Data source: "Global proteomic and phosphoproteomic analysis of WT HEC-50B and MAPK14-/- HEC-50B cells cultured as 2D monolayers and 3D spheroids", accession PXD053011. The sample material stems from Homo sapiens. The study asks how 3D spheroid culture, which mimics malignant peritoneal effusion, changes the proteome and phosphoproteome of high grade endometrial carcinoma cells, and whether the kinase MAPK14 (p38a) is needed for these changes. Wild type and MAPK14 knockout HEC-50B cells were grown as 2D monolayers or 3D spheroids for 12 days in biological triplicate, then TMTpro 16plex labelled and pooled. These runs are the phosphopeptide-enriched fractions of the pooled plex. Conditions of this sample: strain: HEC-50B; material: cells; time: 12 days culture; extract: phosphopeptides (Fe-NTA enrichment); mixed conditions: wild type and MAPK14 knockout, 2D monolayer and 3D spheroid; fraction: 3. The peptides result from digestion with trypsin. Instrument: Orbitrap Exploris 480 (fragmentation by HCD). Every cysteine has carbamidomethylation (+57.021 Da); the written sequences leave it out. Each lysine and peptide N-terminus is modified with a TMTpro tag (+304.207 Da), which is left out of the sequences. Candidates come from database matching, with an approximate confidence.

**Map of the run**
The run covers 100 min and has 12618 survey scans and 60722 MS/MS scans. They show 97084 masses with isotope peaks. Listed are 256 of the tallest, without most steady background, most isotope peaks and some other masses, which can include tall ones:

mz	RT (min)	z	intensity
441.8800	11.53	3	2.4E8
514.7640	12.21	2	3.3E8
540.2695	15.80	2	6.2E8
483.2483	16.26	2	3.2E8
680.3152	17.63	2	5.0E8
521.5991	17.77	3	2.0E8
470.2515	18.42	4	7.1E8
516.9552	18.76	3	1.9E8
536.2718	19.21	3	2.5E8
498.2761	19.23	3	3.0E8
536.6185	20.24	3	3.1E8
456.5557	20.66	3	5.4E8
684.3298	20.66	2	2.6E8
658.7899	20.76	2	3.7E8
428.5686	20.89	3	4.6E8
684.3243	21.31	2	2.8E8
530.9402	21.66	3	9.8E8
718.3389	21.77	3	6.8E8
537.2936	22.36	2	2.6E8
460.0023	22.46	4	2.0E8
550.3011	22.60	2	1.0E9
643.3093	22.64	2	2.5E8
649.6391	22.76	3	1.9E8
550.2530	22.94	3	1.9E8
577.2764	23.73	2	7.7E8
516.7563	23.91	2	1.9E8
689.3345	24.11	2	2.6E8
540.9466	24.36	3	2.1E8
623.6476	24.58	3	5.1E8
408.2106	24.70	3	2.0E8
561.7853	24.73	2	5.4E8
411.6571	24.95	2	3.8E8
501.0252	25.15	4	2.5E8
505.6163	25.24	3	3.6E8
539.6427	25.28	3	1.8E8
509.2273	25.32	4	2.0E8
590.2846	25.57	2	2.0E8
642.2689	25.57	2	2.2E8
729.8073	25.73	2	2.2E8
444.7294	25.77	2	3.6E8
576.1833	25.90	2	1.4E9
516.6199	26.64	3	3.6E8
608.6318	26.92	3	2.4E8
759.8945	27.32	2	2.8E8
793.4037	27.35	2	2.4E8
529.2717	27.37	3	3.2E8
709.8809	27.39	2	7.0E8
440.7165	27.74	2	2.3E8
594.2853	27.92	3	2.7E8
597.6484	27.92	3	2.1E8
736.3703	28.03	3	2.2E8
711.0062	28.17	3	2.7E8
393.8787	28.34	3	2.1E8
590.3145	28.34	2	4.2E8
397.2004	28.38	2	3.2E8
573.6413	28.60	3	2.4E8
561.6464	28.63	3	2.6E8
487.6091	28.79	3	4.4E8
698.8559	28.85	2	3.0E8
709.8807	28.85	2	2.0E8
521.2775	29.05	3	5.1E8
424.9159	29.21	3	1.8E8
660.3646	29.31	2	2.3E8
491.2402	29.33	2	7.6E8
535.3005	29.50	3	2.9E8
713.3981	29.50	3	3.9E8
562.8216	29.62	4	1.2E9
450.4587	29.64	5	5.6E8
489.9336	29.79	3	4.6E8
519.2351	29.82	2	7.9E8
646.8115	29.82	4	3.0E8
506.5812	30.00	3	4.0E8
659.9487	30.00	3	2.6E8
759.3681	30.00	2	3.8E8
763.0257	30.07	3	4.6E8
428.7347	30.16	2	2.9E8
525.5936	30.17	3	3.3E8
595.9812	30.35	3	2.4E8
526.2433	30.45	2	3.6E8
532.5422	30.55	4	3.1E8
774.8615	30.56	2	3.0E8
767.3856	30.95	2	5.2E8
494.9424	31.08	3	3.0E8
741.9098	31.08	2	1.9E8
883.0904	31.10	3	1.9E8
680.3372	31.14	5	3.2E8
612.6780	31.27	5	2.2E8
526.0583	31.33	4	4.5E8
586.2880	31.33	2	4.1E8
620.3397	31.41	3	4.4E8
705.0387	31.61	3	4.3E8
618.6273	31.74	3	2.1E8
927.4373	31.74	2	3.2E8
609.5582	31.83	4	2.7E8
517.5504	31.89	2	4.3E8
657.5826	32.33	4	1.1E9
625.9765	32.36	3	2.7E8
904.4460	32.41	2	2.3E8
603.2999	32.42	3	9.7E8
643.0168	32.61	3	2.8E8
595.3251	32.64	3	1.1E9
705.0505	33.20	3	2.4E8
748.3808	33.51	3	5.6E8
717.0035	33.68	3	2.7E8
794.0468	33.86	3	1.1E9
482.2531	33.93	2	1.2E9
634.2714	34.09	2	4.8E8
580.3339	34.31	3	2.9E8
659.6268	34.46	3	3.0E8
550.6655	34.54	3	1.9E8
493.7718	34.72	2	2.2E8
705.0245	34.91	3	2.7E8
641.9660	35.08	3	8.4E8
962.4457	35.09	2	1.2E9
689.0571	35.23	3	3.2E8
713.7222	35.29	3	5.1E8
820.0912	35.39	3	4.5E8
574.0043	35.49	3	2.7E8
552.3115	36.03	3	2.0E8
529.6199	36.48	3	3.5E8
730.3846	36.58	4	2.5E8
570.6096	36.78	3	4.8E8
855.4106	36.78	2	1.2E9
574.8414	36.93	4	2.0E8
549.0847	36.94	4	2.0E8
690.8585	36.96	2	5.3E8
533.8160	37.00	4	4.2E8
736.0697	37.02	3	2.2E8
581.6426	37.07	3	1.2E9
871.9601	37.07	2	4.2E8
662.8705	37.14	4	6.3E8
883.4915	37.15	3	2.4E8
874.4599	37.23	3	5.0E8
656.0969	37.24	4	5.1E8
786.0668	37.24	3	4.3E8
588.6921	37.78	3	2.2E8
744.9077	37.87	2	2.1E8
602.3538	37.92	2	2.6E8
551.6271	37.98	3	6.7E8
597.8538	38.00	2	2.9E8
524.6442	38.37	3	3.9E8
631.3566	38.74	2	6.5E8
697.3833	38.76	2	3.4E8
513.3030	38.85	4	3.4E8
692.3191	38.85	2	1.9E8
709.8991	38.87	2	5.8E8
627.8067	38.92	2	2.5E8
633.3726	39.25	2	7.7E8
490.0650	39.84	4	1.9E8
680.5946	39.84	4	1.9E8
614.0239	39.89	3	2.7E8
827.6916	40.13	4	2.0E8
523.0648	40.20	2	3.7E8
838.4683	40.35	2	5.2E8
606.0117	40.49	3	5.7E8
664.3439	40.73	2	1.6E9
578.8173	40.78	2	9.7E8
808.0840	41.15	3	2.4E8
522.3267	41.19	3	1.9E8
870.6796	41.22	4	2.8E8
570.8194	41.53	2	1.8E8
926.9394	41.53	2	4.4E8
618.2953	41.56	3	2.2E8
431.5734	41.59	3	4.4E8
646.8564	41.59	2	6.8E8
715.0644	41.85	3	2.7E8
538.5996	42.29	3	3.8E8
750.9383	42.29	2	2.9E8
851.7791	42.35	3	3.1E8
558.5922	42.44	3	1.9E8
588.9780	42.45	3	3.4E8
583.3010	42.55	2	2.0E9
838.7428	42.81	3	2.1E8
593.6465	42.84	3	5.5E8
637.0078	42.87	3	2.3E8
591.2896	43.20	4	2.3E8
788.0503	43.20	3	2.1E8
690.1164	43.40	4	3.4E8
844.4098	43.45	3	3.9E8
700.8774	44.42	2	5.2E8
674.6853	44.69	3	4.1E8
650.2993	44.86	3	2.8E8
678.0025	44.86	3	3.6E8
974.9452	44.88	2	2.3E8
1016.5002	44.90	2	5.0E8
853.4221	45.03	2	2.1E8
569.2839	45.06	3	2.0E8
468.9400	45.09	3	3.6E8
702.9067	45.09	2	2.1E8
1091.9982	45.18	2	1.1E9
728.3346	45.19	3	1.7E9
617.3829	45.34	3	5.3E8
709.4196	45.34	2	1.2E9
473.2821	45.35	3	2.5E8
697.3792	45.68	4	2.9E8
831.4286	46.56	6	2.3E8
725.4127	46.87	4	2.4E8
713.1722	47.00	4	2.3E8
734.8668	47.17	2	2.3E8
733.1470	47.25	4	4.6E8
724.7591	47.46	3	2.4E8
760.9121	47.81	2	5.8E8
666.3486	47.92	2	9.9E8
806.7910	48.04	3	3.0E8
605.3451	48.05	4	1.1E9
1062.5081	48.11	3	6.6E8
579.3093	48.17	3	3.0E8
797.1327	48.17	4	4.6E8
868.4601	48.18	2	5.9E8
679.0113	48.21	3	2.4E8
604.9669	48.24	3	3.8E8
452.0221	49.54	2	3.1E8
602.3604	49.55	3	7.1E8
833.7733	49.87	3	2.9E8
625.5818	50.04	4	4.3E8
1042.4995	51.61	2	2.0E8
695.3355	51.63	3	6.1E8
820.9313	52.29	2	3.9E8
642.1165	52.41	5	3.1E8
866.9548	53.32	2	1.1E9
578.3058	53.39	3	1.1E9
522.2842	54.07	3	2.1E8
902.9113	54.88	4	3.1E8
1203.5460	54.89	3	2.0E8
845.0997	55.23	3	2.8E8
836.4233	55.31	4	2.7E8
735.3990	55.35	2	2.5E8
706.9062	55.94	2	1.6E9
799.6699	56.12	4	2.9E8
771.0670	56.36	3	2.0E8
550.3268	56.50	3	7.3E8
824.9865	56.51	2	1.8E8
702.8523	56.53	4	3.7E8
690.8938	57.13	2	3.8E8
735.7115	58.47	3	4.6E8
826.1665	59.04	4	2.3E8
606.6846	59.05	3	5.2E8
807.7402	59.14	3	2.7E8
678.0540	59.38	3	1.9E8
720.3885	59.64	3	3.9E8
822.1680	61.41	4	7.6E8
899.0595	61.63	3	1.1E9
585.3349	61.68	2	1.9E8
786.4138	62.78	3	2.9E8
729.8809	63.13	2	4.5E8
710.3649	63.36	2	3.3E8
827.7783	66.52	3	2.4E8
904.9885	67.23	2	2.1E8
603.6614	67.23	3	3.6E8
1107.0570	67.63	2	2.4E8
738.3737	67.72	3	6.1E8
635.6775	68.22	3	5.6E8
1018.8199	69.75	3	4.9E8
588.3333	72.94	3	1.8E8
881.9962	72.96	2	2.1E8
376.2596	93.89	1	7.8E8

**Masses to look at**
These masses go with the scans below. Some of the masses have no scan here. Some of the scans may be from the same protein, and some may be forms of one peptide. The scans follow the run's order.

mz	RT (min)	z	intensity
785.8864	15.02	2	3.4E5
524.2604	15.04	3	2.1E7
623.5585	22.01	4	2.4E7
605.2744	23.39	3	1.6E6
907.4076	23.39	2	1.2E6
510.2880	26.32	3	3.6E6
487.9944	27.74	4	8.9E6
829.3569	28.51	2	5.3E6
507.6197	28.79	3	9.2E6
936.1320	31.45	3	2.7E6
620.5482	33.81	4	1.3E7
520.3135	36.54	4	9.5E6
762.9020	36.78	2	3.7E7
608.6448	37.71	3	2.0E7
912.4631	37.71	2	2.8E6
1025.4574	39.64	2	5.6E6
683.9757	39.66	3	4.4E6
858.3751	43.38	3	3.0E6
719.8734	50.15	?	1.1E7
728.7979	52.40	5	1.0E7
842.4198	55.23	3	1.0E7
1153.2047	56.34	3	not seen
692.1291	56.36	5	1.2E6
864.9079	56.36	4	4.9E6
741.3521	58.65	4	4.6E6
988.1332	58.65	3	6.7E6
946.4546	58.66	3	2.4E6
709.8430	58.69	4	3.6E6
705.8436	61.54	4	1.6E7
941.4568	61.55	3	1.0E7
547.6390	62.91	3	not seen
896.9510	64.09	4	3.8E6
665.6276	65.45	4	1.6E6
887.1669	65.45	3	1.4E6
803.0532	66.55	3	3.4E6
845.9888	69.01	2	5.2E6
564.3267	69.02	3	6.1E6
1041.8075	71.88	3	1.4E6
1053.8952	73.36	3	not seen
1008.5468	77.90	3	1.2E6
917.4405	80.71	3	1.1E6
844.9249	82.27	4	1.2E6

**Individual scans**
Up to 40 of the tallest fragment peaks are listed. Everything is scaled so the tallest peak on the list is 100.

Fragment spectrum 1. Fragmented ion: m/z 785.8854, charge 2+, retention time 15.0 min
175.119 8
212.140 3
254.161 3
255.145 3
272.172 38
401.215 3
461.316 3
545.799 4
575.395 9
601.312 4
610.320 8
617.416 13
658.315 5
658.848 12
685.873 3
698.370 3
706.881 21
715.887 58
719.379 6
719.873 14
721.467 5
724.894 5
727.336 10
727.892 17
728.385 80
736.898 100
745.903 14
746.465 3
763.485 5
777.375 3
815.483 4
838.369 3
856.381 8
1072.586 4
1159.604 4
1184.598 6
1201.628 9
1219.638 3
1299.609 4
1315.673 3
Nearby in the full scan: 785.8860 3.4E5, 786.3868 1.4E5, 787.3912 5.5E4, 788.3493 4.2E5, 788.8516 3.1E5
Putative peptide: RRES(+79.97)QEEPR
Confidence: 0.99
Other possibilities: nothing close
Source protein: Epidermal growth factor receptor kinase substrate 8-like protein 2 (EPS8L2, Q9H6S3)
Labelled peaks:
p-H3PO4^2 736.90
y2 272.17
b2 617.42
y6-H3PO4 727.34
b7-H3PO4 1201.63
y7-H3PO4 856.38
y1 175.12
y5 658.32
b4-H3PO4 815.48
b6-H3PO4 1072.59
b7-H3PO4^2 601.31
b7 1299.61
b1 461.32
y2-H2O 254.16
y3 401.22
y2-NH3 255.15
p-NH3^2 777.38
b3 746.47

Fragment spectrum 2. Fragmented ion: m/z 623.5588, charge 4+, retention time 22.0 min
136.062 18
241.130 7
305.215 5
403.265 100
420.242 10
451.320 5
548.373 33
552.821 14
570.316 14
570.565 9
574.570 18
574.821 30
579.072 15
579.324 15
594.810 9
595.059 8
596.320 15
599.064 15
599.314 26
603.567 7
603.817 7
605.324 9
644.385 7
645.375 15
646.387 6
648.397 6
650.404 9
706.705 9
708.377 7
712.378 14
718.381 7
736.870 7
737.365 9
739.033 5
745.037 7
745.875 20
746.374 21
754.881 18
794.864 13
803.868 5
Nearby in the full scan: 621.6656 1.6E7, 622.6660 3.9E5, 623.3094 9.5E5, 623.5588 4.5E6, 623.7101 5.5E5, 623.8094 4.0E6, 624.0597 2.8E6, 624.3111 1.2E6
Putative peptide: DRS(+79.97)PHRSS(+79.97)PSDTRPK
Confidence: 0.55
Other possibilities: DRS(+79.97)PHRS(+79.97)SPSDTRPK [0.10]; DRS(+79.97)PHRSSPS(+79.97)DTRPK [0.05]; DRSPHRS(+79.97)S(+79.97)PSDTRPK [0.05]
Same sequence; the site is what is uncertain.
Source protein: PHD finger protein 6 (PHF6, Q8IWS0), if the peptide is right
Labelled peaks, assuming the first:
y4^2 403.27
y2 548.37
p-H3PO4^4 13C 599.31
p-H3PO4^4 599.06
y7^2 552.82
b11-H3PO4^2 794.86
b1 420.24
intact tag 305.22
y1 451.32

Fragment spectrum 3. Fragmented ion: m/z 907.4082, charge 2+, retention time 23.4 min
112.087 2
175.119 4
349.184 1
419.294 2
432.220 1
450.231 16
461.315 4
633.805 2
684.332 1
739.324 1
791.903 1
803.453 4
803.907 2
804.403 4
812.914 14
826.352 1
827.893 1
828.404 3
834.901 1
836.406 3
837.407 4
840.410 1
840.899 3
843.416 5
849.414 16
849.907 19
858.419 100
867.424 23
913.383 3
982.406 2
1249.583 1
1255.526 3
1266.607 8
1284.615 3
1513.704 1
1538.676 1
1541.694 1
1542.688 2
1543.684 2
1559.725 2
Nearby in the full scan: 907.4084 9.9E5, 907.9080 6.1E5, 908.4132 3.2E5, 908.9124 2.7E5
Putative peptide: RLCS(+79.97)SSSSDTSSR
Confidence: 0.98
Other possibilities: nothing close
Source protein: Zinc finger C3HC-type protein 1 (ZC3HC1, Q86WB0)
Labelled peaks:
p-H3PO4^2 858.42
y4 450.23
b9-H3PO4 1266.61
b4-H3PO4 803.45
b1 461.32
y1 175.12
y9 913.38
y12-H3PO4 1255.53
b9-H3PO4^2 633.81
immonium R-NH3 112.09
y10-H3PO4 982.41
y8 826.35
b10-H3PO4^2 684.33
y4-H2O 432.22
y7 739.32
y3 349.18

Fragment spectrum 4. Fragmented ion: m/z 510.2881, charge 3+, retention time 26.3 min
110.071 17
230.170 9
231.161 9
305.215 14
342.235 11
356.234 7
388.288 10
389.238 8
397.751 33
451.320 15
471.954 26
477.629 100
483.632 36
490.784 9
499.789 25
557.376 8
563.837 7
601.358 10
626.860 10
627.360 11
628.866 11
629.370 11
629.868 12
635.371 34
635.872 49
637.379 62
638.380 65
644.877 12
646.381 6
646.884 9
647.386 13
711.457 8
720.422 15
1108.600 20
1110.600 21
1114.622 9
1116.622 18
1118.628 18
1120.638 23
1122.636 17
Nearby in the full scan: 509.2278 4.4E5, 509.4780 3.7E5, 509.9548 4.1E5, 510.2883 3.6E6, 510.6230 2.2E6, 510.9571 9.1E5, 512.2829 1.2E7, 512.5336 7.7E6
Putative peptide: RIHT(+79.97)GEK
Confidence: 0.70
Other possibilities: RLHT(+79.97)GEK [0.20]
Mass alone cannot separate the I and L versions.
Source protein: Zinc finger protein 768 (ZNF768, Q9H5H4) (or a close relative)
Labelled peaks, assuming the first:
p-H3PO4^3 477.63
y3 637.38
b4-H3PO4^2 397.75
immonium H 110.07
y1 451.32
y4-H3PO4 720.42
intact tag 305.22
b6-H3PO4^2 490.78
b1^2 231.16
b3 711.46
b2-NH3 557.38
b3^2 356.23

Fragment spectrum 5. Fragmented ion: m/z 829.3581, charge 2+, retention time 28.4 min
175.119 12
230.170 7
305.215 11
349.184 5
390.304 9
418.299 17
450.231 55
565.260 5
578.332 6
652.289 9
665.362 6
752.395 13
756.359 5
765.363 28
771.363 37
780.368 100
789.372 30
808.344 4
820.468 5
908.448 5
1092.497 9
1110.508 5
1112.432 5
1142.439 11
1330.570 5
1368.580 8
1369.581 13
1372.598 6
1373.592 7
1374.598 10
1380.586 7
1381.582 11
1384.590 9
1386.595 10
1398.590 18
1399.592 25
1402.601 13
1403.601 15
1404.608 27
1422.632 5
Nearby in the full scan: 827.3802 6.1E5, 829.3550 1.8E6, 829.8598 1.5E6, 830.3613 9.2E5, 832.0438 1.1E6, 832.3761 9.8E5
Relative to scan 3, this peptide measures about 156.10 Da lighter. Recurring here: scan 3's y1, y3 and y4.
Putative peptide: LCSSSS(+79.97)SDTSSR
Confidence: 0.65
Other possibilities: LCSSS(+79.97)SSDTSSR [0.30]
Same sequence; the site is what is uncertain.
Source protein: Zinc finger C3HC-type protein 1 (ZC3HC1, Q86WB0)
Labelled peaks, assuming the first:
p-H3PO4^2 780.37
y4 450.23
b1 418.30
b4 752.40
y1 175.12
intact tag 305.22
y11-H3PO4 1142.44
y6 652.29
a1 390.30
b2 578.33
b3 665.36
b6-H3PO4 908.45
b8-H3PO4 1110.51
y3 349.18
y5 565.26
y8-H3PO4 808.34

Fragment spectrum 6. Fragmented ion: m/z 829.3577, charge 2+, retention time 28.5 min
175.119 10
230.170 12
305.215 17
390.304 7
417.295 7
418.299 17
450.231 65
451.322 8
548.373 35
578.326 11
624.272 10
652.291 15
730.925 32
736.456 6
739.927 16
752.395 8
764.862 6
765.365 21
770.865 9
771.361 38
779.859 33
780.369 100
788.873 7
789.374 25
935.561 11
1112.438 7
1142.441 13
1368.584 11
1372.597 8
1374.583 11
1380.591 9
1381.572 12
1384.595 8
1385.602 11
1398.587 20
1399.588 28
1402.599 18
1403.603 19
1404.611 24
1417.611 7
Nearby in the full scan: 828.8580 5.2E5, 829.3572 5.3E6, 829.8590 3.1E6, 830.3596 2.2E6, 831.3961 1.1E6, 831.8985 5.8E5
Putative peptide: LCSSSS(+79.97)SDTSSR
Confidence: 0.65
Other possibilities: LCSSS(+79.97)SSDTSSR [0.25]
Same sequence; the site is what is uncertain.
Source protein: Zinc finger C3HC-type protein 1 (ZC3HC1, Q86WB0)
Labelled peaks, assuming the first:
p-H3PO4^2 780.37
y4 450.23
intact tag 305.22
b1 418.30
y6 652.29
y11-H3PO4 1142.44
b2 578.33
y1 175.12
b4 752.40
a1 390.30

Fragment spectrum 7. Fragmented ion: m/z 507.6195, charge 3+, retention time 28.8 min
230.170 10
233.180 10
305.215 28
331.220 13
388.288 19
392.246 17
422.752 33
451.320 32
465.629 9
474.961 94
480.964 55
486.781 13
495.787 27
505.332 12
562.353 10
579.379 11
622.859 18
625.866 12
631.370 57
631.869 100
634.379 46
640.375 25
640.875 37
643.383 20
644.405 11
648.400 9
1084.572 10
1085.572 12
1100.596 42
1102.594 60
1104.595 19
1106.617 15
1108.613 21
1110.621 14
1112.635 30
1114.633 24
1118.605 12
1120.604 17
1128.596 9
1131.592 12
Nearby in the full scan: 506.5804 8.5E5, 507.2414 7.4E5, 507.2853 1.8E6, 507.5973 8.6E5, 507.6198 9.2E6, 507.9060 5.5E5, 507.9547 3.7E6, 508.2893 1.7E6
Putative peptide: SIRNS(+79.97)QK
Confidence: 0.99
Other possibilities: nothing close
Source protein: Epidermal growth factor receptor kinase substrate 8-like protein 2 (EPS8L2, Q9H6S3)
Labelled peaks:
p-H3PO4^3 474.96
b5-H3PO4^2 422.75
y1 451.32
intact tag 305.22
b1 392.25
b3^2 331.22
b6-H3PO4^2 486.78
b2 505.33
y2 579.38
b3-NH3 644.41
y2-NH3 562.35
y3-H3PO4 648.40

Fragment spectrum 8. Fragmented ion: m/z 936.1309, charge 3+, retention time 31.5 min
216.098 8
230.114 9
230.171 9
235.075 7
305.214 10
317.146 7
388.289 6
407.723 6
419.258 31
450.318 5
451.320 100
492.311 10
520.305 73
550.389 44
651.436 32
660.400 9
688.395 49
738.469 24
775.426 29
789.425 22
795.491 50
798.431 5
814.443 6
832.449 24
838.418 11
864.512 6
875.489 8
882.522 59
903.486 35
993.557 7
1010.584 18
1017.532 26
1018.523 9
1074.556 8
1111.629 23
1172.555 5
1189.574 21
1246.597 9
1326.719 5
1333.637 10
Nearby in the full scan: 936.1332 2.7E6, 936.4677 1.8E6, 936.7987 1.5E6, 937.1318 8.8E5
Putative peptide: NTPASGANGDGSM(+15.99)SQTQSGSTVK
Confidence: 0.99
Other possibilities: nothing close
Source protein: Protease 1 (P15636, Achromobacter lyticus), a common contaminant
Labelled peaks:
y1 451.32
b2 520.31
y6 882.52
y5 795.49
b4 688.40
y2 550.39
b7 903.49
y3 651.44
b1 419.26
b5 775.43
b8 1017.53
b6 832.45
y4 738.47
y8 1111.63
b10 1189.57
y7 1010.58
a2 492.31
intact tag 305.21
b12 1333.64
b11 1246.60
int. QT 230.11
a4 660.40
int. SQ 216.10
b9 1074.56
a7 875.49
y7-NH3 993.56
int. SM(+15.99) 235.08
int. SQT 317.15
y6-H2O 864.51
b6-H2O 814.44
b10-NH3 1172.56
y10 1326.72

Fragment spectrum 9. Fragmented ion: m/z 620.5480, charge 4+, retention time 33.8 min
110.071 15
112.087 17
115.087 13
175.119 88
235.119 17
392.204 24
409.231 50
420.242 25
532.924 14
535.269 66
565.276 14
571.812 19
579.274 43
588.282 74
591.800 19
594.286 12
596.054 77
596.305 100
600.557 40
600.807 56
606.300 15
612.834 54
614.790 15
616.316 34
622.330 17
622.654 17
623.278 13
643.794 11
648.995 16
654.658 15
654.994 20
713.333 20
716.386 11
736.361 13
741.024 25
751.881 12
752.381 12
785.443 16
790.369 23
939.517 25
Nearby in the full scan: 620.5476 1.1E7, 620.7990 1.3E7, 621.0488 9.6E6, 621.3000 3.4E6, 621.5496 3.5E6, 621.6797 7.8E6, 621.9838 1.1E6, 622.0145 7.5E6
Putative peptide: DDTSRYDERPGPS(+79.97)PLPHR
Confidence: 0.99
Other possibilities: nothing close
Source protein: U1 small nuclear ribonucleoprotein 70 kDa (SNRNP70, P08621)
Labelled peaks:
p-H3PO4^4 13C 596.31
y1 175.12
p-H3PO4^4 596.05
b2 535.27
y11-H3PO4^2 612.83
y3 409.23
b7^2 579.27
y9-H3PO4 939.52
b1 420.24
y3-NH3 392.20
b11-NH3^2 790.37
b9-NH3^2 713.33
immonium R-NH3 112.09
int. PH 235.12
y7-H3PO4 785.44
immonium H 110.07
b12^3 565.28
b11^3 532.92
y13-H3PO4^2 13C 752.38
y13-H3PO4^2 751.88
b8^2 643.79

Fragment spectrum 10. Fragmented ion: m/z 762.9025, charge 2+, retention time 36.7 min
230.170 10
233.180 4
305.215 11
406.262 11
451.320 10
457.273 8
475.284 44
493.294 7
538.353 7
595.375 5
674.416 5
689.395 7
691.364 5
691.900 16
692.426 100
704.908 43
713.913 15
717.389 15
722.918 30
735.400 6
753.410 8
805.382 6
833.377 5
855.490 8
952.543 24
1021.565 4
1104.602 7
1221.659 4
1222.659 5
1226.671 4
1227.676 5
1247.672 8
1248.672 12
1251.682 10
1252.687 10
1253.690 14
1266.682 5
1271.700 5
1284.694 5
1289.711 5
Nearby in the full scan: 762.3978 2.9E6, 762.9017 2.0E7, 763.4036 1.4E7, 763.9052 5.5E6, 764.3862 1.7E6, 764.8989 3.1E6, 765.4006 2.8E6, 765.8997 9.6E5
Putative peptide: TS(+79.97)PYPGSK
Confidence: 0.99
Other possibilities: nothing close
Source protein: ADP-ribose pyrophosphatase, mitochondrial (NUDT9, Q9BW91)
Labelled peaks:
y4 692.43
b2-H3PO4 475.28
y6 952.54
p-H3PO4^2 713.91
b1 406.26
intact tag 305.22
y1 451.32
y5 855.49
y2 538.35
b4-H3PO4 735.40
a4 805.38
y4-H2O 674.42
b4 833.38
y3 595.38
y7-H3PO4 1021.57

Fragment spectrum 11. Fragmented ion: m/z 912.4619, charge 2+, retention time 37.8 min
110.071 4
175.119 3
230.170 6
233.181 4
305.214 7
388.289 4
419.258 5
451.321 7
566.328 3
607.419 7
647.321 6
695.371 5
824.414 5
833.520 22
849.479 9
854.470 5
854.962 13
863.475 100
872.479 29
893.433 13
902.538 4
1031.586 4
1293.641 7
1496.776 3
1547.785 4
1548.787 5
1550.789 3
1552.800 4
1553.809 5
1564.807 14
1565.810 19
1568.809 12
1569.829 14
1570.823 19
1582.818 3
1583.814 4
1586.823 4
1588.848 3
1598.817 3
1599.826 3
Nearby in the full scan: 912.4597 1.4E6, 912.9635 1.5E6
Putative peptide: NFEES(+79.97)PERK
Confidence: 0.99
Other possibilities: nothing close
Source protein: Protein lin-54 homolog (LIN54, Q6MZP7)
Labelled peaks:
p-H3PO4^2 863.48
y4 833.52
b5-H3PO4 893.43
intact tag 305.21
y2 607.42
y1 451.32
b1 419.26
b4 824.41
b3 695.37
y5-H3PO4 902.54
y6-H3PO4 1031.59
b2 566.33

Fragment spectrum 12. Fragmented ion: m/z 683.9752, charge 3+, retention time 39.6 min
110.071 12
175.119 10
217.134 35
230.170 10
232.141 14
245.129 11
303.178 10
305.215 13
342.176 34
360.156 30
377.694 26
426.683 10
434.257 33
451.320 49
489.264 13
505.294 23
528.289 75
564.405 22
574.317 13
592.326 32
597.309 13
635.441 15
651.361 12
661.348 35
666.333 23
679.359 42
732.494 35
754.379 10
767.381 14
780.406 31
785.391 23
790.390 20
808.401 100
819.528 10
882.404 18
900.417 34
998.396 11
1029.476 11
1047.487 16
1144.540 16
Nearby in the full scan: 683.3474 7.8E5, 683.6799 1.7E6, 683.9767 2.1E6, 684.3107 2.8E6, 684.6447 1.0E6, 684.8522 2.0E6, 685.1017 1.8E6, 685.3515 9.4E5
Putative peptide: EASSEPFDTSS(+79.97)PQAGR
Confidence: 0.95
Other possibilities: nothing close
Source protein: Zinc fingers and homeoboxes protein 3 (ZHX3, Q9H4I2)
Labelled peaks:
b5 808.40
y5 528.29
b4 679.36
b4-H2O 661.35
int. PF-CO 217.13
y9-H3PO4 900.42
b1 434.26
b3 592.33
a5 780.41
int. PFD 360.16
b2 505.29
y8-H3PO4 785.39
b5-H2O 790.39
y11-H3PO4 1144.54
y10-H3PO4 1047.49
y2 232.14
b3-H2O 574.32
y6-H3PO4 597.31
intact tag 305.22
a4 651.36
int. PF 245.13
y9 998.40
y1 175.12
y3 303.18

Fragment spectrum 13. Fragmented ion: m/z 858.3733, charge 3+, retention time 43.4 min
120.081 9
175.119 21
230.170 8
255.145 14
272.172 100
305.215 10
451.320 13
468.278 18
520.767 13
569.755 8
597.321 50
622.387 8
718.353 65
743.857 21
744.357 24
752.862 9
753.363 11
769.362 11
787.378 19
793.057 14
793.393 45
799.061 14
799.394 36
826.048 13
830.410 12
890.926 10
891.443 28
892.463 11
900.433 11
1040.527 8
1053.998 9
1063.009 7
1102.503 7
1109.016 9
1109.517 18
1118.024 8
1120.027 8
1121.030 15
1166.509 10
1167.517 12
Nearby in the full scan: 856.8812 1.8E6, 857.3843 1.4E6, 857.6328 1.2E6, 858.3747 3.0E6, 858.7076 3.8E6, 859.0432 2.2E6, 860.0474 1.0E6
Putative peptide: YEPQS(+79.97)PGYEPRS(+79.97)PGYEPR
Confidence: 0.90
Other possibilities: nothing close
Source protein: Zinc finger protein 768 (ZNF768, Q9H5H4)
Labelled peaks:
y2 272.17
y6 718.35
b2 597.32
y13-H3PO4^2 13C 744.36
y13-H3PO4^2 743.86
y1 175.12
y7-H3PO4 787.38
b1 468.28
y2-NH3 255.15
y9-H3PO4^2 520.77
intact tag 305.22
y9^2 569.76
y9-H3PO4 1040.53

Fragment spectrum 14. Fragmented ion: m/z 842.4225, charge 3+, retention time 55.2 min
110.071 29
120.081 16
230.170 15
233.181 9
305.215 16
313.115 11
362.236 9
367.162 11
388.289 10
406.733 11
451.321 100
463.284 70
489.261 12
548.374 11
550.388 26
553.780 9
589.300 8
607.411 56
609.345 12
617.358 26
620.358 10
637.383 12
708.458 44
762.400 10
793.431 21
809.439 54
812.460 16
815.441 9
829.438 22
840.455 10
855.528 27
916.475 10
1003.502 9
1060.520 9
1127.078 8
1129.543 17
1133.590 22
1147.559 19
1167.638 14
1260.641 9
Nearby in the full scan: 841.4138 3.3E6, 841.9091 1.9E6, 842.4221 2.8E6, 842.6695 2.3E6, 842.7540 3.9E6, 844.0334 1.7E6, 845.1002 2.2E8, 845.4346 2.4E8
Putative peptide: GTPGPDSSGSLGS(+79.97)GEFTGVK
Confidence: 0.99
Other possibilities: nothing close
Source protein: Epidermal growth factor receptor substrate 15-like 1 (EPS15L1, Q9UBC2)
Labelled peaks:
y1 451.32
b2 463.28
y3 607.41
y4 708.46
y5 855.53
y2 550.39
b4 617.36
b6 829.44
b10 1147.56
b10-H2O 1129.54
intact tag 305.22
immonium F 120.08
y9-H3PO4 1167.64
int. PGPD 367.16
b7 916.48
b9 1060.52
b8 1003.50
b1 362.24
b11 1260.64

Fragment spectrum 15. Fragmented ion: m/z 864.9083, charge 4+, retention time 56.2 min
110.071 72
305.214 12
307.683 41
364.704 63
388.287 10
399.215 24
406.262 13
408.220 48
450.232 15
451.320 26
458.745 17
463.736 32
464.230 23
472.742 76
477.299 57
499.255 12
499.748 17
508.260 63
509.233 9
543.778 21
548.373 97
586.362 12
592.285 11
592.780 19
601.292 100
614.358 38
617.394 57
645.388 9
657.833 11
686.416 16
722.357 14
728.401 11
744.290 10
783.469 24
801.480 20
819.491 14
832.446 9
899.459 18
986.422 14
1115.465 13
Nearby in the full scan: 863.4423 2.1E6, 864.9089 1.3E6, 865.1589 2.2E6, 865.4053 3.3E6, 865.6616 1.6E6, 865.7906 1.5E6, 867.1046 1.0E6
Putative peptide: TAHNSEAADLEESFNEHELEPSS(+79.97)PK
Confidence: 0.98
Other possibilities: nothing close
Source protein: a variant or close relative of PHD finger protein 6 (PHF6, Q8IWS0)
Labelled peaks:
b9^2 601.29
y2 548.37
b6^2 472.74
immonium H 110.07
b7^2 508.26
b4^2 364.70
b2 477.30
y3-H3PO4 617.39
b5^2 408.22
b3^2 307.68
b3 614.36
b6-H2O^2 463.74
y1 451.32
b5-H2O^2 399.22
b6-NH3^2 464.23
b8^2 543.78
y5-H3PO4 801.48
b9-NH3^2 592.78
y5 899.46
b7-NH3^2 499.75
y5^2 450.23
b11^2 722.36
b1 406.26
intact tag 305.21
b7-H2O^2 499.26
a3 586.36
b10^2 657.83
b4 728.40
b9-H2O^2 592.29
int. EHEL 509.23

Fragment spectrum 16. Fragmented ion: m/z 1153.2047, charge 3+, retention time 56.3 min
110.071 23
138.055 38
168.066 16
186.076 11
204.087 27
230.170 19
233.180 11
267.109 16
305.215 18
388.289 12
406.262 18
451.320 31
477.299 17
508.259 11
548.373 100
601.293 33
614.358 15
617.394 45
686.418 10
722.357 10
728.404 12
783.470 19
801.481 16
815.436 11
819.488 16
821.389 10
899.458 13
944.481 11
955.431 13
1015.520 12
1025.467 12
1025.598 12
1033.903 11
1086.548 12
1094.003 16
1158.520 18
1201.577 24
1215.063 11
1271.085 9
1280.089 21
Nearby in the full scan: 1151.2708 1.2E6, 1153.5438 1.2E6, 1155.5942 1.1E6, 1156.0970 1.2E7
Putative peptide: TAHNSEAADLEESFNEHELEPSS(+79.97)PK via the M+1 peak
Confidence: 0.98
Other possibilities: nothing close
Source protein: a variant or close relative of PHD finger protein 6 (PHF6, Q8IWS0)
Labelled peaks:
y2 548.37
y3-H3PO4 617.39
b9^2 601.29
y1 451.32
b9 1201.58
immonium H 110.07
b18^2 1158.52
intact tag 305.22
b1 406.26
b2 477.30
y5-H3PO4 801.48
b17^2 1094.00
int. EH 267.11
b3 614.36
y5 899.46
b4 728.40
b16^2 1025.47
b7 1015.52
b8 1086.55
b5 815.44
b19^2 1215.06
b6 944.48
b7^2 508.26
b11^2 722.36
b13-H2O^2 821.39
b20-NH3^2 1271.09

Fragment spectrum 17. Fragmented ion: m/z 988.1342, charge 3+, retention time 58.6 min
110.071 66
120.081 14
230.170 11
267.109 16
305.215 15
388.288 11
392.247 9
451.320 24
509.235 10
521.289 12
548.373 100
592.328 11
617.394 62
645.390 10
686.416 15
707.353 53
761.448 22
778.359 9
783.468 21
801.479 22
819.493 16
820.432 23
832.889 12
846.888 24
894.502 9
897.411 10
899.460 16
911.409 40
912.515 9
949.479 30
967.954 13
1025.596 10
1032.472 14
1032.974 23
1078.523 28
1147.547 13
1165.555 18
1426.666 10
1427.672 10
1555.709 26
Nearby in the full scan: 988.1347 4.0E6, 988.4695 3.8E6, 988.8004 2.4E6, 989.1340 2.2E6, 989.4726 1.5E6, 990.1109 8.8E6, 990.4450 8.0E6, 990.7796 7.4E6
Putative peptide: SEADLEESFNEHELEPSS(+79.97)PK
Confidence: 0.98
Other possibilities: nothing close
Source protein: PHD finger protein 6 (PHF6, Q8IWS0)
Labelled peaks:
y2 548.37
immonium H 110.07
y3-H3PO4 617.39
b4 707.35
b13^2 911.41
b6 949.48
b7 1078.52
b11 1555.71
b12^2 846.89
y1 451.32
b15^2 13C 1032.97
b5 820.43
y5-H3PO4 801.48
b8 1165.56
y5 899.46
int. EH 267.11
intact tag 305.22
immonium F 120.08
b15^2 1032.47
b14^2 967.95
b8-H2O 1147.55
b2 521.29
b3 592.33
b10 13C 1427.67
b10 1426.67
int. EHEL 509.24
b1 392.25

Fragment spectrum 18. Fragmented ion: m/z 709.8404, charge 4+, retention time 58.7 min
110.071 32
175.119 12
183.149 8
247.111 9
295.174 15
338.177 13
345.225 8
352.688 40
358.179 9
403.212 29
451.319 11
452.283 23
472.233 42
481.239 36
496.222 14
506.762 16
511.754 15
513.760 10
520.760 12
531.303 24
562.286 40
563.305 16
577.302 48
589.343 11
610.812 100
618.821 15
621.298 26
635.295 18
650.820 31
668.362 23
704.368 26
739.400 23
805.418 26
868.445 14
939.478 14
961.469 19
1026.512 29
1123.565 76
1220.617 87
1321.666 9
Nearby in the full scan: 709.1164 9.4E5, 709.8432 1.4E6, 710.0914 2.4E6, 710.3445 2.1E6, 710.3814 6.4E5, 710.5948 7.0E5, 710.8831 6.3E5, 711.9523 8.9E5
Putative peptide: FHDTSS(+79.97)PLM(+15.99)VTPPSAEAHWAVR
Confidence: 0.80
Other possibilities: FHDTS(+79.97)SPLM(+15.99)VTPPSAEAHWAVR [0.15]
Same sequence; the site is what is uncertain.
Source protein: Epidermal growth factor receptor substrate 15-like 1 (EPS15L1, Q9UBC2)
Labelled peaks, assuming the first:
y11^2 610.81
y11 1220.62
y10 1123.57
b3^2 352.69
y10^2 562.29
b6-H3PO4^2 481.24
immonium H 110.07
b4^2 403.21
y9 1026.51
b3 704.37
b4 805.42
y4 531.30
b1 452.28
y6 739.40
y5 668.36
b6-H3PO4 961.47
b8^2 635.30
b2^2 295.17
y7 868.45
y8 939.48
y1 175.12
b2 589.34
y9^2 513.76
y12 1321.67
int. M(+15.99)V 247.11
int. PLM(+15.99) 358.18
y3 345.23

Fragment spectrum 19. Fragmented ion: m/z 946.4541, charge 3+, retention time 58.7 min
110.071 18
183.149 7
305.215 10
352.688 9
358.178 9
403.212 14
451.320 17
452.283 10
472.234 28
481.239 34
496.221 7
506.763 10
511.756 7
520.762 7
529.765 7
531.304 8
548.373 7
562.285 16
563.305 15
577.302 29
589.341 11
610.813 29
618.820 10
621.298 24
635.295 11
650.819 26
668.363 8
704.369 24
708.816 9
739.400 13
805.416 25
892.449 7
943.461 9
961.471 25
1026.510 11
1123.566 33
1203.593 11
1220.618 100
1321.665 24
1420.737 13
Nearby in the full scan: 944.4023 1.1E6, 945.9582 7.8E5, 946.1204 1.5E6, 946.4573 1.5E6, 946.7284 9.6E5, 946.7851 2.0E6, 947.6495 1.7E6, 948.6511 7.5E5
Putative peptide: FHDTSS(+79.97)PLM(+15.99)VTPPSAEAHWAVR via the M+1 peak
Confidence: 0.98
Other possibilities: nothing close
Source protein: Epidermal growth factor receptor substrate 15-like 1 (EPS15L1, Q9UBC2)
Labelled peaks:
y11 1220.62
b6-H3PO4^2 481.24
y10 1123.57
y11^2 610.81
b6-H3PO4 961.47
b4 805.42
b3 704.37
y12 1321.67
immonium H 110.07
y10^2 562.29
b4^2 403.21
y13 1420.74
y6 739.40
b8^2 635.30
b2 589.34
y11-NH3 1203.59
y9 1026.51
intact tag 305.22
b1 452.28
int. PLM(+15.99) 358.18
b3^2 352.69
b9^2 708.82
y5 668.36
y4 531.30
b7-H3PO4^2 529.77
b5 892.45

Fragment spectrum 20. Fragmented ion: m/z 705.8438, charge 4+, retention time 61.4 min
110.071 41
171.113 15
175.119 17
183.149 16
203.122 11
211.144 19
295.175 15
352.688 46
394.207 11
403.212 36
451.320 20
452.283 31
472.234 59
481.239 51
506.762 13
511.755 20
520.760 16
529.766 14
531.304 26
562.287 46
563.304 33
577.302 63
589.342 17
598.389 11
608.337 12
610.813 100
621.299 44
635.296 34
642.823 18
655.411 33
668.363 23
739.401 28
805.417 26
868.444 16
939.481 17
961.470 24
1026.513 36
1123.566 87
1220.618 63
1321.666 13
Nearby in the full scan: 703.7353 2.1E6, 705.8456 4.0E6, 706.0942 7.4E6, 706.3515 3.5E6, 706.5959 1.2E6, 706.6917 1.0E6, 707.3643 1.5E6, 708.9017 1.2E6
Putative peptide: FHDTSS(+79.97)PLMVTPPSAEAHWAVR
Confidence: 0.75
Other possibilities: FHDTS(+79.97)SPLMVTPPSAEAHWAVR [0.20]
Same sequence; the site is what is uncertain.
Source protein: Epidermal growth factor receptor substrate 15-like 1 (EPS15L1, Q9UBC2)
Labelled peaks, assuming the first:
y11^2 610.81
y10 1123.57
y11 1220.62
b6-H3PO4^2 481.24
b3^2 352.69
y10^2 562.29
immonium H 110.07
b4^2 403.21
y9 1026.51
b8^2 635.30
b1 452.28
y6 739.40
y4 531.30
b4 805.42
b6-H3PO4 961.47
y5 668.36
int. PL 211.14
y8 939.48
y1 175.12
b2 589.34
int. PL-CO 183.15
y7 868.44
b2^2 295.18
int. AV 171.11
b7-H3PO4^2 529.77
y12 1321.67
b4-H2O^2 394.21

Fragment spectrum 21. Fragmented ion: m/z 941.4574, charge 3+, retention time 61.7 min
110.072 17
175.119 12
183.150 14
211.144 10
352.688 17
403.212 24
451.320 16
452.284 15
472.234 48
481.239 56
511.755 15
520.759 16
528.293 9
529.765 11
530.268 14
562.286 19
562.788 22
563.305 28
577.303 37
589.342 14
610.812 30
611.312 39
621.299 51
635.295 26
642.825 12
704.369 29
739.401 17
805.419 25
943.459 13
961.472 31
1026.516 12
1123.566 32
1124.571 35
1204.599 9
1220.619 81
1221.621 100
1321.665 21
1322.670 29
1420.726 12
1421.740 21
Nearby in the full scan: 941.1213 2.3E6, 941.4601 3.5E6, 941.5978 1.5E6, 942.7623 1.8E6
Putative peptide: FHDTSS(+79.97)PLMVTPPSAEAHWAVR via the M+2 peak
Confidence: 0.85
Other possibilities: FHDTS(+79.97)SPLMVTPPSAEAHWAVR via the M+2 peak [0.10]
Same sequence; the site is what is uncertain.
Source protein: Epidermal growth factor receptor substrate 15-like 1 (EPS15L1, Q9UBC2)
Labelled peaks, assuming the first:
y11 13C 1221.62
y11 1220.62
b6-H3PO4^2 481.24
y11^2 13C 611.31
y10 13C 1124.57
y10 1123.57
b6-H3PO4 961.47
y11^2 610.81
b3 704.37
y12 13C 1322.67
b8^2 635.30
b4 805.42
b4^2 403.21
y10^2 13C 562.79
y13 13C 1421.74
y12 1321.67
y10^2 562.29
b3^2 352.69
y6 739.40
immonium H 110.07
b1 452.28
int. PL-CO 183.15
b2 589.34
b7-H3PO4^2 13C 530.27
y9 1026.52
y13 1420.73
y1 175.12
b7-H3PO4^2 529.77
int. PL 211.14

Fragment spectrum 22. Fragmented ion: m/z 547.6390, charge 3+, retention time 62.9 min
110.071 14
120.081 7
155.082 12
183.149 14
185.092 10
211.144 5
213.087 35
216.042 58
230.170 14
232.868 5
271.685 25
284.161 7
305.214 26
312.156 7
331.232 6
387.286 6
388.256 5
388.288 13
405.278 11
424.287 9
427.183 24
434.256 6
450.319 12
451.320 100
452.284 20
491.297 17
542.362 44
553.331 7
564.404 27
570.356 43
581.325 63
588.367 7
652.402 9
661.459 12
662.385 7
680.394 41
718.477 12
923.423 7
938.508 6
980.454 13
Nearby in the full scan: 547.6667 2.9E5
Putative peptide: FEVY(+79.97)GPIK
Confidence: 0.99
Other possibilities: nothing close
Source protein: U1 small nuclear ribonucleoprotein 70 kDa (SNRNP70, P08621)
Labelled peaks:
y1 451.32
b2 581.33
immonium Y(ph) 216.04
b3 680.39
y2 564.40
intact tag 305.21
b1 452.28
int. PI-CO 183.15
b5 980.45
y3 661.46
y4 718.48
int. GP 155.08
a3 652.40
a1 424.29
immonium F 120.08
b4 923.42
b3-H2O 662.39
a2 553.33
y3^2 331.23
int. PI 211.14

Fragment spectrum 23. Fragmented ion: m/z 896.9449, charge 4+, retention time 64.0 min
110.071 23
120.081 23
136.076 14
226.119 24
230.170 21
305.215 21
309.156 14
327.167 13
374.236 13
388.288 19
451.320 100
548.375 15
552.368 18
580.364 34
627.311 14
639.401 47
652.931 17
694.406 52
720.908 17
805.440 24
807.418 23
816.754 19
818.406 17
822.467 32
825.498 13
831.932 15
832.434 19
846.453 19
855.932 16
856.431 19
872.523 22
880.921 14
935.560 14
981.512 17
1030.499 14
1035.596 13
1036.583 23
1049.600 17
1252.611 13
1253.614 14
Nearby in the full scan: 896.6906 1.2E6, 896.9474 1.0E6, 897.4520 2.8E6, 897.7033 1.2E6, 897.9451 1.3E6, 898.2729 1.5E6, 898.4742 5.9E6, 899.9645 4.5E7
Putative peptide: no peptide assigned

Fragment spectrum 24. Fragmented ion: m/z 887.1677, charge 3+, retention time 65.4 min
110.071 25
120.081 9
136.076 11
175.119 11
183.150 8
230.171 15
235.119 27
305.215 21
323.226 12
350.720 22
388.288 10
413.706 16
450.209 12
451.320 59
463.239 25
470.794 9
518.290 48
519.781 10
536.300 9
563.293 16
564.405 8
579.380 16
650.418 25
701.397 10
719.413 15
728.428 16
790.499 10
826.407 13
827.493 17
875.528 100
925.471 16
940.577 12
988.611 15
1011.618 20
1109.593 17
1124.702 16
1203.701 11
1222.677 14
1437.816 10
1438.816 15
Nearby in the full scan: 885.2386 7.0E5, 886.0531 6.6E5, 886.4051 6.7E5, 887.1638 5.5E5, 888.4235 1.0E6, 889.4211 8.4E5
Putative peptide: SGS(+79.97)PIVLALPHSQLPQAQK
Confidence: 0.75
Other possibilities: S(+79.97)GSPIVLALPHSQLPQAQK [0.25]
Same sequence; the site is what is uncertain.
Source protein: Protein lin-54 homolog (LIN54, Q6MZP7)
Labelled peaks, assuming the first:
y5 875.53
y1 451.32
b3-H3PO4 518.29
int. PH 235.12
immonium H 110.07
y3 650.42
intact tag 305.22
b8-H3PO4 1011.62
b6-H3PO4 827.49
b8 1109.59
b6 925.47
y2 579.38
int. PHSQL 563.29
b5-H3PO4 728.43
b9-H3PO4 1124.70
y10^2 719.41
y10 13C 1438.82
y6 988.61
b9 1222.68
b5 826.41
int. PHSQ 450.21
b7-H3PO4 940.58
y8 1203.70
y10 1437.82

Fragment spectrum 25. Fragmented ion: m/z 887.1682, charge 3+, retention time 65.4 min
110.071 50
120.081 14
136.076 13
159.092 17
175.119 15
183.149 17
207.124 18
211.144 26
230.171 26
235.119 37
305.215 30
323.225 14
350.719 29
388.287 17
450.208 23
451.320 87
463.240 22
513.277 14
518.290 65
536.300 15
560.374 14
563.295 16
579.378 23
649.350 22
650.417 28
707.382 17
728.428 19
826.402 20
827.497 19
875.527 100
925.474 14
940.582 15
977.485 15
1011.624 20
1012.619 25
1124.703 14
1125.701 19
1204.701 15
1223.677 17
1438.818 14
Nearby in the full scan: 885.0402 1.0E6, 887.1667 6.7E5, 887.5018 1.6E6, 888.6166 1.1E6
Putative peptide: SGS(+79.97)PIVLALPHSQLPQAQK
Confidence: 0.95
Other possibilities: S(+79.97)GSPIVLALPHSQLPQAQK [0.05]
Same sequence; the site is what is uncertain.
Source protein: Protein lin-54 homolog (LIN54, Q6MZP7)
Labelled peaks, assuming the first:
y5 875.53
y1 451.32
b3-H3PO4 518.29
immonium H 110.07
int. PH 235.12
intact tag 305.22
y3 650.42
int. PI 211.14
b8-H3PO4 13C 1012.62
int. PHSQ 450.21
y2 579.38
b5 826.40
b8-H3PO4 1011.62
b6-H3PO4 827.50
b9-H3PO4 13C 1125.70
b5-H3PO4 728.43
int. PH-CO 207.12
int. PI-CO 183.15
int. PHSQL 563.30
b7-H3PO4 940.58
b9-H3PO4 1124.70
b6 925.47

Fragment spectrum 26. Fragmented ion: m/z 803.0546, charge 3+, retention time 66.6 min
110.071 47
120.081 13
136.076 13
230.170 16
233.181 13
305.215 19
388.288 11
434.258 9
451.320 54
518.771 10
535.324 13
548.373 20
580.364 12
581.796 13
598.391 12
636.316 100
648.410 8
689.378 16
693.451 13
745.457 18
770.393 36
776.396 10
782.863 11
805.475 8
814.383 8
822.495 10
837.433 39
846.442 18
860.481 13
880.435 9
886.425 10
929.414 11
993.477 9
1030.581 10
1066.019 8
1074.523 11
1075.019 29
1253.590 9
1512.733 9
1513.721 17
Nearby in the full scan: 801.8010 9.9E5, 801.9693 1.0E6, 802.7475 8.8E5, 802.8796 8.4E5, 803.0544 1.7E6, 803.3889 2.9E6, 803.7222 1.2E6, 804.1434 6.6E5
Putative peptide: ESDPFRGS(+79.97)ATDDFFK
Confidence: 0.95
Other possibilities: nothing close
Source protein: Epidermal growth factor receptor substrate 15-like 1 (EPS15L1, Q9UBC2)
Labelled peaks:
b3 636.32
y1 451.32
y12-H3PO4^2 837.43
p-H3PO4^3 770.39
intact tag 305.22
y3 745.46
y4 860.48
b8-H3PO4^2 581.80
immonium F 120.08
y2 598.39
b12-H3PO4^2 782.86
y12^2 886.43
b6^2 518.77
b1 434.26
b5 880.44

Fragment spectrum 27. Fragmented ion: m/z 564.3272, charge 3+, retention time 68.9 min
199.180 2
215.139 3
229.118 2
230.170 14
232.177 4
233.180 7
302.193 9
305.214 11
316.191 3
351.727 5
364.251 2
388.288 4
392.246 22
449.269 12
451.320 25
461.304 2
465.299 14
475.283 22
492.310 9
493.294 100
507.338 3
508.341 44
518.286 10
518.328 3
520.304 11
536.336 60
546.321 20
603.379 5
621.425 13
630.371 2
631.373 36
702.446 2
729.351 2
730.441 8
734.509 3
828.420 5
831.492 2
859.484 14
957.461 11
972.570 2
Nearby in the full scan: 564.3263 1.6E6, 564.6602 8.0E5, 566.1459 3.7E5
Putative peptide: SGLS(+79.97)DIILGK
Confidence: 0.98
Other possibilities: nothing close
Source protein: Epidermal growth factor receptor substrate 15-like 1 (EPS15L1, Q9UBC2)
Labelled peaks:
y2 508.34
b4-H3PO4 631.37
y1 451.32
b1 392.25
b6-H3PO4 859.48
y3 621.43
b2 449.27
intact tag 305.21
b6 957.46
y4 734.51
b4 729.35
b7-H3PO4 972.57
a1 364.25

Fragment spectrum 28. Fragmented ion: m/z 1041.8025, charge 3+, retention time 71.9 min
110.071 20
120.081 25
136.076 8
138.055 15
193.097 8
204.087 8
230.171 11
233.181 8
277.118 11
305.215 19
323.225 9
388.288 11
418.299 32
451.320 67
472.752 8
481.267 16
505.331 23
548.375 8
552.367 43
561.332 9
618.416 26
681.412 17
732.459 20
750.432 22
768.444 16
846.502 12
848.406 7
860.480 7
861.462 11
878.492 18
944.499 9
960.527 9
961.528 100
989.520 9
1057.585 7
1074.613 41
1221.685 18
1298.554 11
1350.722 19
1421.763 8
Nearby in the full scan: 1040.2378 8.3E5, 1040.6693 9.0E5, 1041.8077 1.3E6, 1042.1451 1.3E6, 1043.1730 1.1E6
Putative peptide: LSLNNDIFEANSDS(+79.97)DQQS(+79.97)ETK
Confidence: 0.45
Other possibilities: LSLNNDIFEANS(+79.97)DSDQQS(+79.97)ETK [0.40]
Same sequence; the site is what is uncertain.
Source protein: M-phase phosphoprotein 8 (MPHOSPH8, Q99549)
Labelled peaks, assuming the first:
b6 961.53
y1 451.32
y2 552.37
b7 1074.61
b1 418.30
b3 618.42
immonium F 120.08
b2 505.33
y4-H3PO4 750.43
b4 732.46
b9 1350.72
intact tag 305.22
y5-H3PO4 878.49
b8 1221.69
y3 681.41
b5 846.50
int. FE 277.12
b6-NH3 944.50
b10 1421.76
b7-NH3 1057.59
y4 848.41

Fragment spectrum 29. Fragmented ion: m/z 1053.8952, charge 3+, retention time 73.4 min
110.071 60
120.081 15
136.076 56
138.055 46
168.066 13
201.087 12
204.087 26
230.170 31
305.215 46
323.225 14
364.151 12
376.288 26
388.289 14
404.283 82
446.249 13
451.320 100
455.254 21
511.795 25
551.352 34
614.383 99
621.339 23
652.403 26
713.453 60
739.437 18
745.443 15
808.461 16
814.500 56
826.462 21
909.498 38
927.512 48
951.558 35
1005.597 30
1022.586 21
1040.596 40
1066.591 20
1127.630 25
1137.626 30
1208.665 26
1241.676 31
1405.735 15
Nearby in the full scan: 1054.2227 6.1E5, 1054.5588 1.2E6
Putative peptide: VFTSSTISGGYAEYALAADHTVYK
Confidence: 0.90
Other possibilities: nothing close
Source protein: Quinone oxidoreductase (CRYZ, Q08257)
Labelled peaks:
y1 451.32
y2 614.38
b1 404.28
immonium H 110.07
y3 713.45
immonium Y 136.08
y4 814.50
b6 927.51
intact tag 305.22
b7 1040.60
b6-H2O 909.50
y5 951.56
b2 551.35
b10 1241.68
y7 1137.63
y8 1208.67
a1 376.29
b3 652.40
b8 1127.63
b5 826.46
b7-H2O 1022.59
y6 1066.59
b4 739.44
b5-H2O 808.46
immonium F 120.08
int. YAE 364.15
int. AE 201.09

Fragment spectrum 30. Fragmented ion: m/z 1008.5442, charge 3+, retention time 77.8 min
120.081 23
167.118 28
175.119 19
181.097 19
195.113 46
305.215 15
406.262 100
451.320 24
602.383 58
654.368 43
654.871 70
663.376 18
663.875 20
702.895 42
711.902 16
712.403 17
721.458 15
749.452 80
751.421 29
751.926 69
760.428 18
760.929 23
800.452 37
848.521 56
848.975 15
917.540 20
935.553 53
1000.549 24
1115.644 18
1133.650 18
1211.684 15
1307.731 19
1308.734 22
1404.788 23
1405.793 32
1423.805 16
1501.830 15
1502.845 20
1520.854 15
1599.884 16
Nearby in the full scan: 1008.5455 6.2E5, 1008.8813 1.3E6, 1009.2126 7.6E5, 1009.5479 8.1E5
Putative peptide: TPVFVSPTPPPPPPPLPSALS(+79.97)TSSLR
Confidence: 0.35
Other possibilities: TPVFVSPTPPPPPPPLPS(+79.97)ALSTSSLR [0.20]; TPVFVSPTPPPPPPPLPSALSTS(+79.97)SLR [0.15]; TPVFVSPTPPPPPPPLPSALSTSS(+79.97)LR [0.10]
Same sequence; the site is what is uncertain.
Source protein: Actin-binding protein WASF1 (WASF1, Q92558), if the peptide is right
Labelled peaks, assuming the first:
b1 406.26
b4 749.45
b3 602.38
b5 848.52
b6 935.55
int. PP 195.11
y13-H3PO4^2 654.37
y14-H3PO4^2 702.90
y14-H3PO4 13C 1405.79
y15-H3PO4^2 751.42
int. PP-CO 167.12
y10-H3PO4 1000.55
immonium F 120.08
y14-H3PO4 1404.79
y13-H3PO4 13C 1308.73
b6-H2O 917.54
y15-H3PO4 13C 1502.85
y13-H3PO4 1307.73
y1 175.12
b8-H2O 1115.64
b8 1133.65
y15-H3PO4 1501.83
a4 721.46
intact tag 305.22

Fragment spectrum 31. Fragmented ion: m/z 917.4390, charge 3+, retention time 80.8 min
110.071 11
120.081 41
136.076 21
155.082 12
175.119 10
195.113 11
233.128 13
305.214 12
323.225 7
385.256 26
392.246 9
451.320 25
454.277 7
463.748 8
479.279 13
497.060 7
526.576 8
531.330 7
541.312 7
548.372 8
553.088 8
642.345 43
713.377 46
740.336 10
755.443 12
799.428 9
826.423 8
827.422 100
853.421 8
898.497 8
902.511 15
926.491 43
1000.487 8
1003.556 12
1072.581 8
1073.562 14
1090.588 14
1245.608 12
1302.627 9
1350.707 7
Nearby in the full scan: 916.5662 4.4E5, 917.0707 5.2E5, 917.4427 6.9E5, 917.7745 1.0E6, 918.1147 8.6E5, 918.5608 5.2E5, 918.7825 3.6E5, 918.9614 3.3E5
Putative peptide: SSYANVFGDGPYSTFLTSS(+79.97)PIR
Confidence: 0.95
Other possibilities: nothing close
Source protein: Outer dense fiber protein 2 (ODF2, Q5BJF6)
Labelled peaks:
b5 827.42
b4 713.38
b3 642.35
b6 926.49
immonium F 120.08
y3 385.26
immonium Y 136.08
y8-H3PO4 902.51
b7 1073.56
y10-H3PO4 1090.59
b2 479.28
b9 1245.61
y9-H3PO4 1003.56
intact tag 305.21
y7-H3PO4 755.44
int. GP 155.08
y6 740.34
y1 175.12
b1 392.25
a5 799.43
b10 1302.63
y8 1000.49
y7 853.42
a6 898.50
y12-H3PO4 1350.71
y5-H3PO4 541.31
y4-H3PO4 454.28

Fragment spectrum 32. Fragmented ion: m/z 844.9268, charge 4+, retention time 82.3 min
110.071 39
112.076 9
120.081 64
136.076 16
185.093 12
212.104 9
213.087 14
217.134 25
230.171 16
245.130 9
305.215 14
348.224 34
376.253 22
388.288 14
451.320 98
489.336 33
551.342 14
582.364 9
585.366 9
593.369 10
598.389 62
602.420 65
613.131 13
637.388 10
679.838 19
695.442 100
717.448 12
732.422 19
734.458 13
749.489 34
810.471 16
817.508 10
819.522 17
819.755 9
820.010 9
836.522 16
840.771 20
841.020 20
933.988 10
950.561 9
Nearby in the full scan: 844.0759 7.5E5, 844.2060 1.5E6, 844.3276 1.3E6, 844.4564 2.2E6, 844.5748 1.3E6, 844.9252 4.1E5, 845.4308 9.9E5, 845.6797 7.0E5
Putative peptide: ALLFSNNT(+79.97)QELHPDPFQTEDPFK
Confidence: 0.85
Other possibilities: ALLFSNNTQELHPDPFQT(+79.97)EDPFK [0.10]
Same sequence; the site is what is uncertain.
Source protein: Epidermal growth factor receptor substrate 15-like 1 (EPS15L1, Q9UBC2)
Labelled peaks, assuming the first:
y3 695.44
y1 451.32
b3 602.42
immonium F 120.08
y2 598.39
immonium H 110.07
y3^2 348.22
b4 749.49
b2 489.34
int. PF-CO 217.13
b1 376.25
y4 810.47
b5 836.52
int. PD 213.09
intact tag 305.22
int. PD-CO 185.09
b14-H3PO4^2 933.99
int. PF 245.13
b6 950.56

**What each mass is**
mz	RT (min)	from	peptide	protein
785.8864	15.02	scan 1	RRES(+79.97)QEEPR	EPS8L2
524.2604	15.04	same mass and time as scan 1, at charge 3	RRES(+79.97)QEEPR	EPS8L2
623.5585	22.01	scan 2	DRS(+79.97)PHRSS(+79.97)PSDTRPK (uncertain)	PHF6, if the peptide is right
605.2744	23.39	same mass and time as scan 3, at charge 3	RLCS(+79.97)SSSSDTSSR	ZC3HC1
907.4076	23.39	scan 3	RLCS(+79.97)SSSSDTSSR	ZC3HC1
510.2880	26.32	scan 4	RIHT(+79.97)GEK (I or L uncertain)	ZNF768 (or a close relative)
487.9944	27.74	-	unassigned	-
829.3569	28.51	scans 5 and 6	LCSSSS(+79.97)SDTSSR (site uncertain)	ZC3HC1
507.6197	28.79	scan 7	SIRNS(+79.97)QK	EPS8L2
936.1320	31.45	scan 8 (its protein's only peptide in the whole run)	NTPASGANGDGSM(+15.99)SQTQSGSTVK	Protease 1 (P15636) of Achromobacter lyticus, a contaminant (rests on one peptide)
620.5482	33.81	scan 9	DDTSRYDERPGPS(+79.97)PLPHR	SNRNP70
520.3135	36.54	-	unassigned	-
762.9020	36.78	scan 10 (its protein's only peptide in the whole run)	TS(+79.97)PYPGSK	NUDT9 (rests on one peptide)
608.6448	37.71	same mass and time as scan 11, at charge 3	NFEES(+79.97)PERK	LIN54
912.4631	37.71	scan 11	NFEES(+79.97)PERK	LIN54
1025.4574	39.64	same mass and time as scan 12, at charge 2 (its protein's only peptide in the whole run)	EASSEPFDTSS(+79.97)PQAGR	ZHX3 (rests on one peptide)
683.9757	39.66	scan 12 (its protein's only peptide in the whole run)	EASSEPFDTSS(+79.97)PQAGR	ZHX3 (rests on one peptide)
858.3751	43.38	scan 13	YEPQS(+79.97)PGYEPRS(+79.97)PGYEPR	ZNF768
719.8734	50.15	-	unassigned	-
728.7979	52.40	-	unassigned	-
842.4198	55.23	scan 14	GTPGPDSSGSLGS(+79.97)GEFTGVK	EPS15L1
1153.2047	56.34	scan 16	TAHNSEAADLEESFNEHELEPSS(+79.97)PK via the M+1 peak	a variant or close relative of PHF6
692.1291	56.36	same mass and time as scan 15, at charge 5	TAHNSEAADLEESFNEHELEPSS(+79.97)PK	a variant or close relative of PHF6
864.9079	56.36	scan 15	TAHNSEAADLEESFNEHELEPSS(+79.97)PK	a variant or close relative of PHF6
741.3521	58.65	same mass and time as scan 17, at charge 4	SEADLEESFNEHELEPSS(+79.97)PK	PHF6
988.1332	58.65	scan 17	SEADLEESFNEHELEPSS(+79.97)PK	PHF6
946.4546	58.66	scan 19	FHDTSS(+79.97)PLM(+15.99)VTPPSAEAHWAVR via the M+1 peak	EPS15L1
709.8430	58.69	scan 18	FHDTSS(+79.97)PLM(+15.99)VTPPSAEAHWAVR (site uncertain)	EPS15L1
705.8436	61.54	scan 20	FHDTSS(+79.97)PLMVTPPSAEAHWAVR (site uncertain)	EPS15L1
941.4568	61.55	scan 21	FHDTSS(+79.97)PLMVTPPSAEAHWAVR via the M+2 peak (site uncertain)	EPS15L1
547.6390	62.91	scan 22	FEVY(+79.97)GPIK	SNRNP70
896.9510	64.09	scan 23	unassigned	-
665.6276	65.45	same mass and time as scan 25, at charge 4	SGS(+79.97)PIVLALPHSQLPQAQK (site uncertain)	LIN54
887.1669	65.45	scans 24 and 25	SGS(+79.97)PIVLALPHSQLPQAQK (site uncertain)	LIN54
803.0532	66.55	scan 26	ESDPFRGS(+79.97)ATDDFFK	EPS15L1
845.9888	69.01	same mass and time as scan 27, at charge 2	SGLS(+79.97)DIILGK	EPS15L1
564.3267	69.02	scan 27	SGLS(+79.97)DIILGK	EPS15L1
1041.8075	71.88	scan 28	LSLNNDIFEANSDS(+79.97)DQQS(+79.97)ETK (site uncertain)	MPHOSPH8
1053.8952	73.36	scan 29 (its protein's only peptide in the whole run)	VFTSSTISGGYAEYALAADHTVYK	CRYZ (rests on one peptide)
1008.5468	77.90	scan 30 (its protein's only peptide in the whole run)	TPVFVSPTPPPPPPPLPSALS(+79.97)TSSLR (only a guess)	WASF1, if the peptide is right (rests on one peptide)
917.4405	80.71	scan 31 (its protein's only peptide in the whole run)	SSYANVFGDGPYSTFLTSS(+79.97)PIR	ODF2 (rests on one peptide)
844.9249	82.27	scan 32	ALLFSNNT(+79.97)QELHPDPFQTEDPFK (site uncertain)	EPS15L1

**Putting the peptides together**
- Scans 1 and 7: 2 peptides of Epidermal growth factor receptor kinase substrate 8-like protein 2 (EPS8L2, Q9H6S3). These scans cover residues 237-245 and 455-461 of its 715 residues.
- Scans 3, 5 and 6: 2 peptides of Zinc finger C3HC-type protein 1 (ZC3HC1, Q86WB0). These scans cover residues 404-416 of its 502 residues.
- Scans 4 and 13: 2 peptides of Zinc finger protein 768 (ZNF768, Q9H5H4). These scans cover residues 121-138 and 281-287 of its 540 residues. 1 of the peptides could also come from a close relative.
- Scans 9 and 22: 2 peptides of U1 small nuclear ribonucleoprotein 70 kDa (SNRNP70, P08621). These scans cover residues 123-130 and 214-231 of its 437 residues.
- Scans 11, 24 and 25: 2 peptides of Protein lin-54 homolog (LIN54, Q6MZP7). These scans cover residues 148-166 and 631-639 of its 749 residues.
- Scans 14, 18, 19, 20, 21, 26, 27 and 32: 5 peptides of Epidermal growth factor receptor substrate 15-like 1 (EPS15L1, Q9UBC2). These scans cover residues 46-55, 103-124, 365-384, 605-627 and 665-679 of its 864 residues.
- Scans 15, 16 and 17: 2 peptides of PHD finger protein 6 (PHF6, Q8IWS0) or of its close relatives. Scan 2 may belong here too.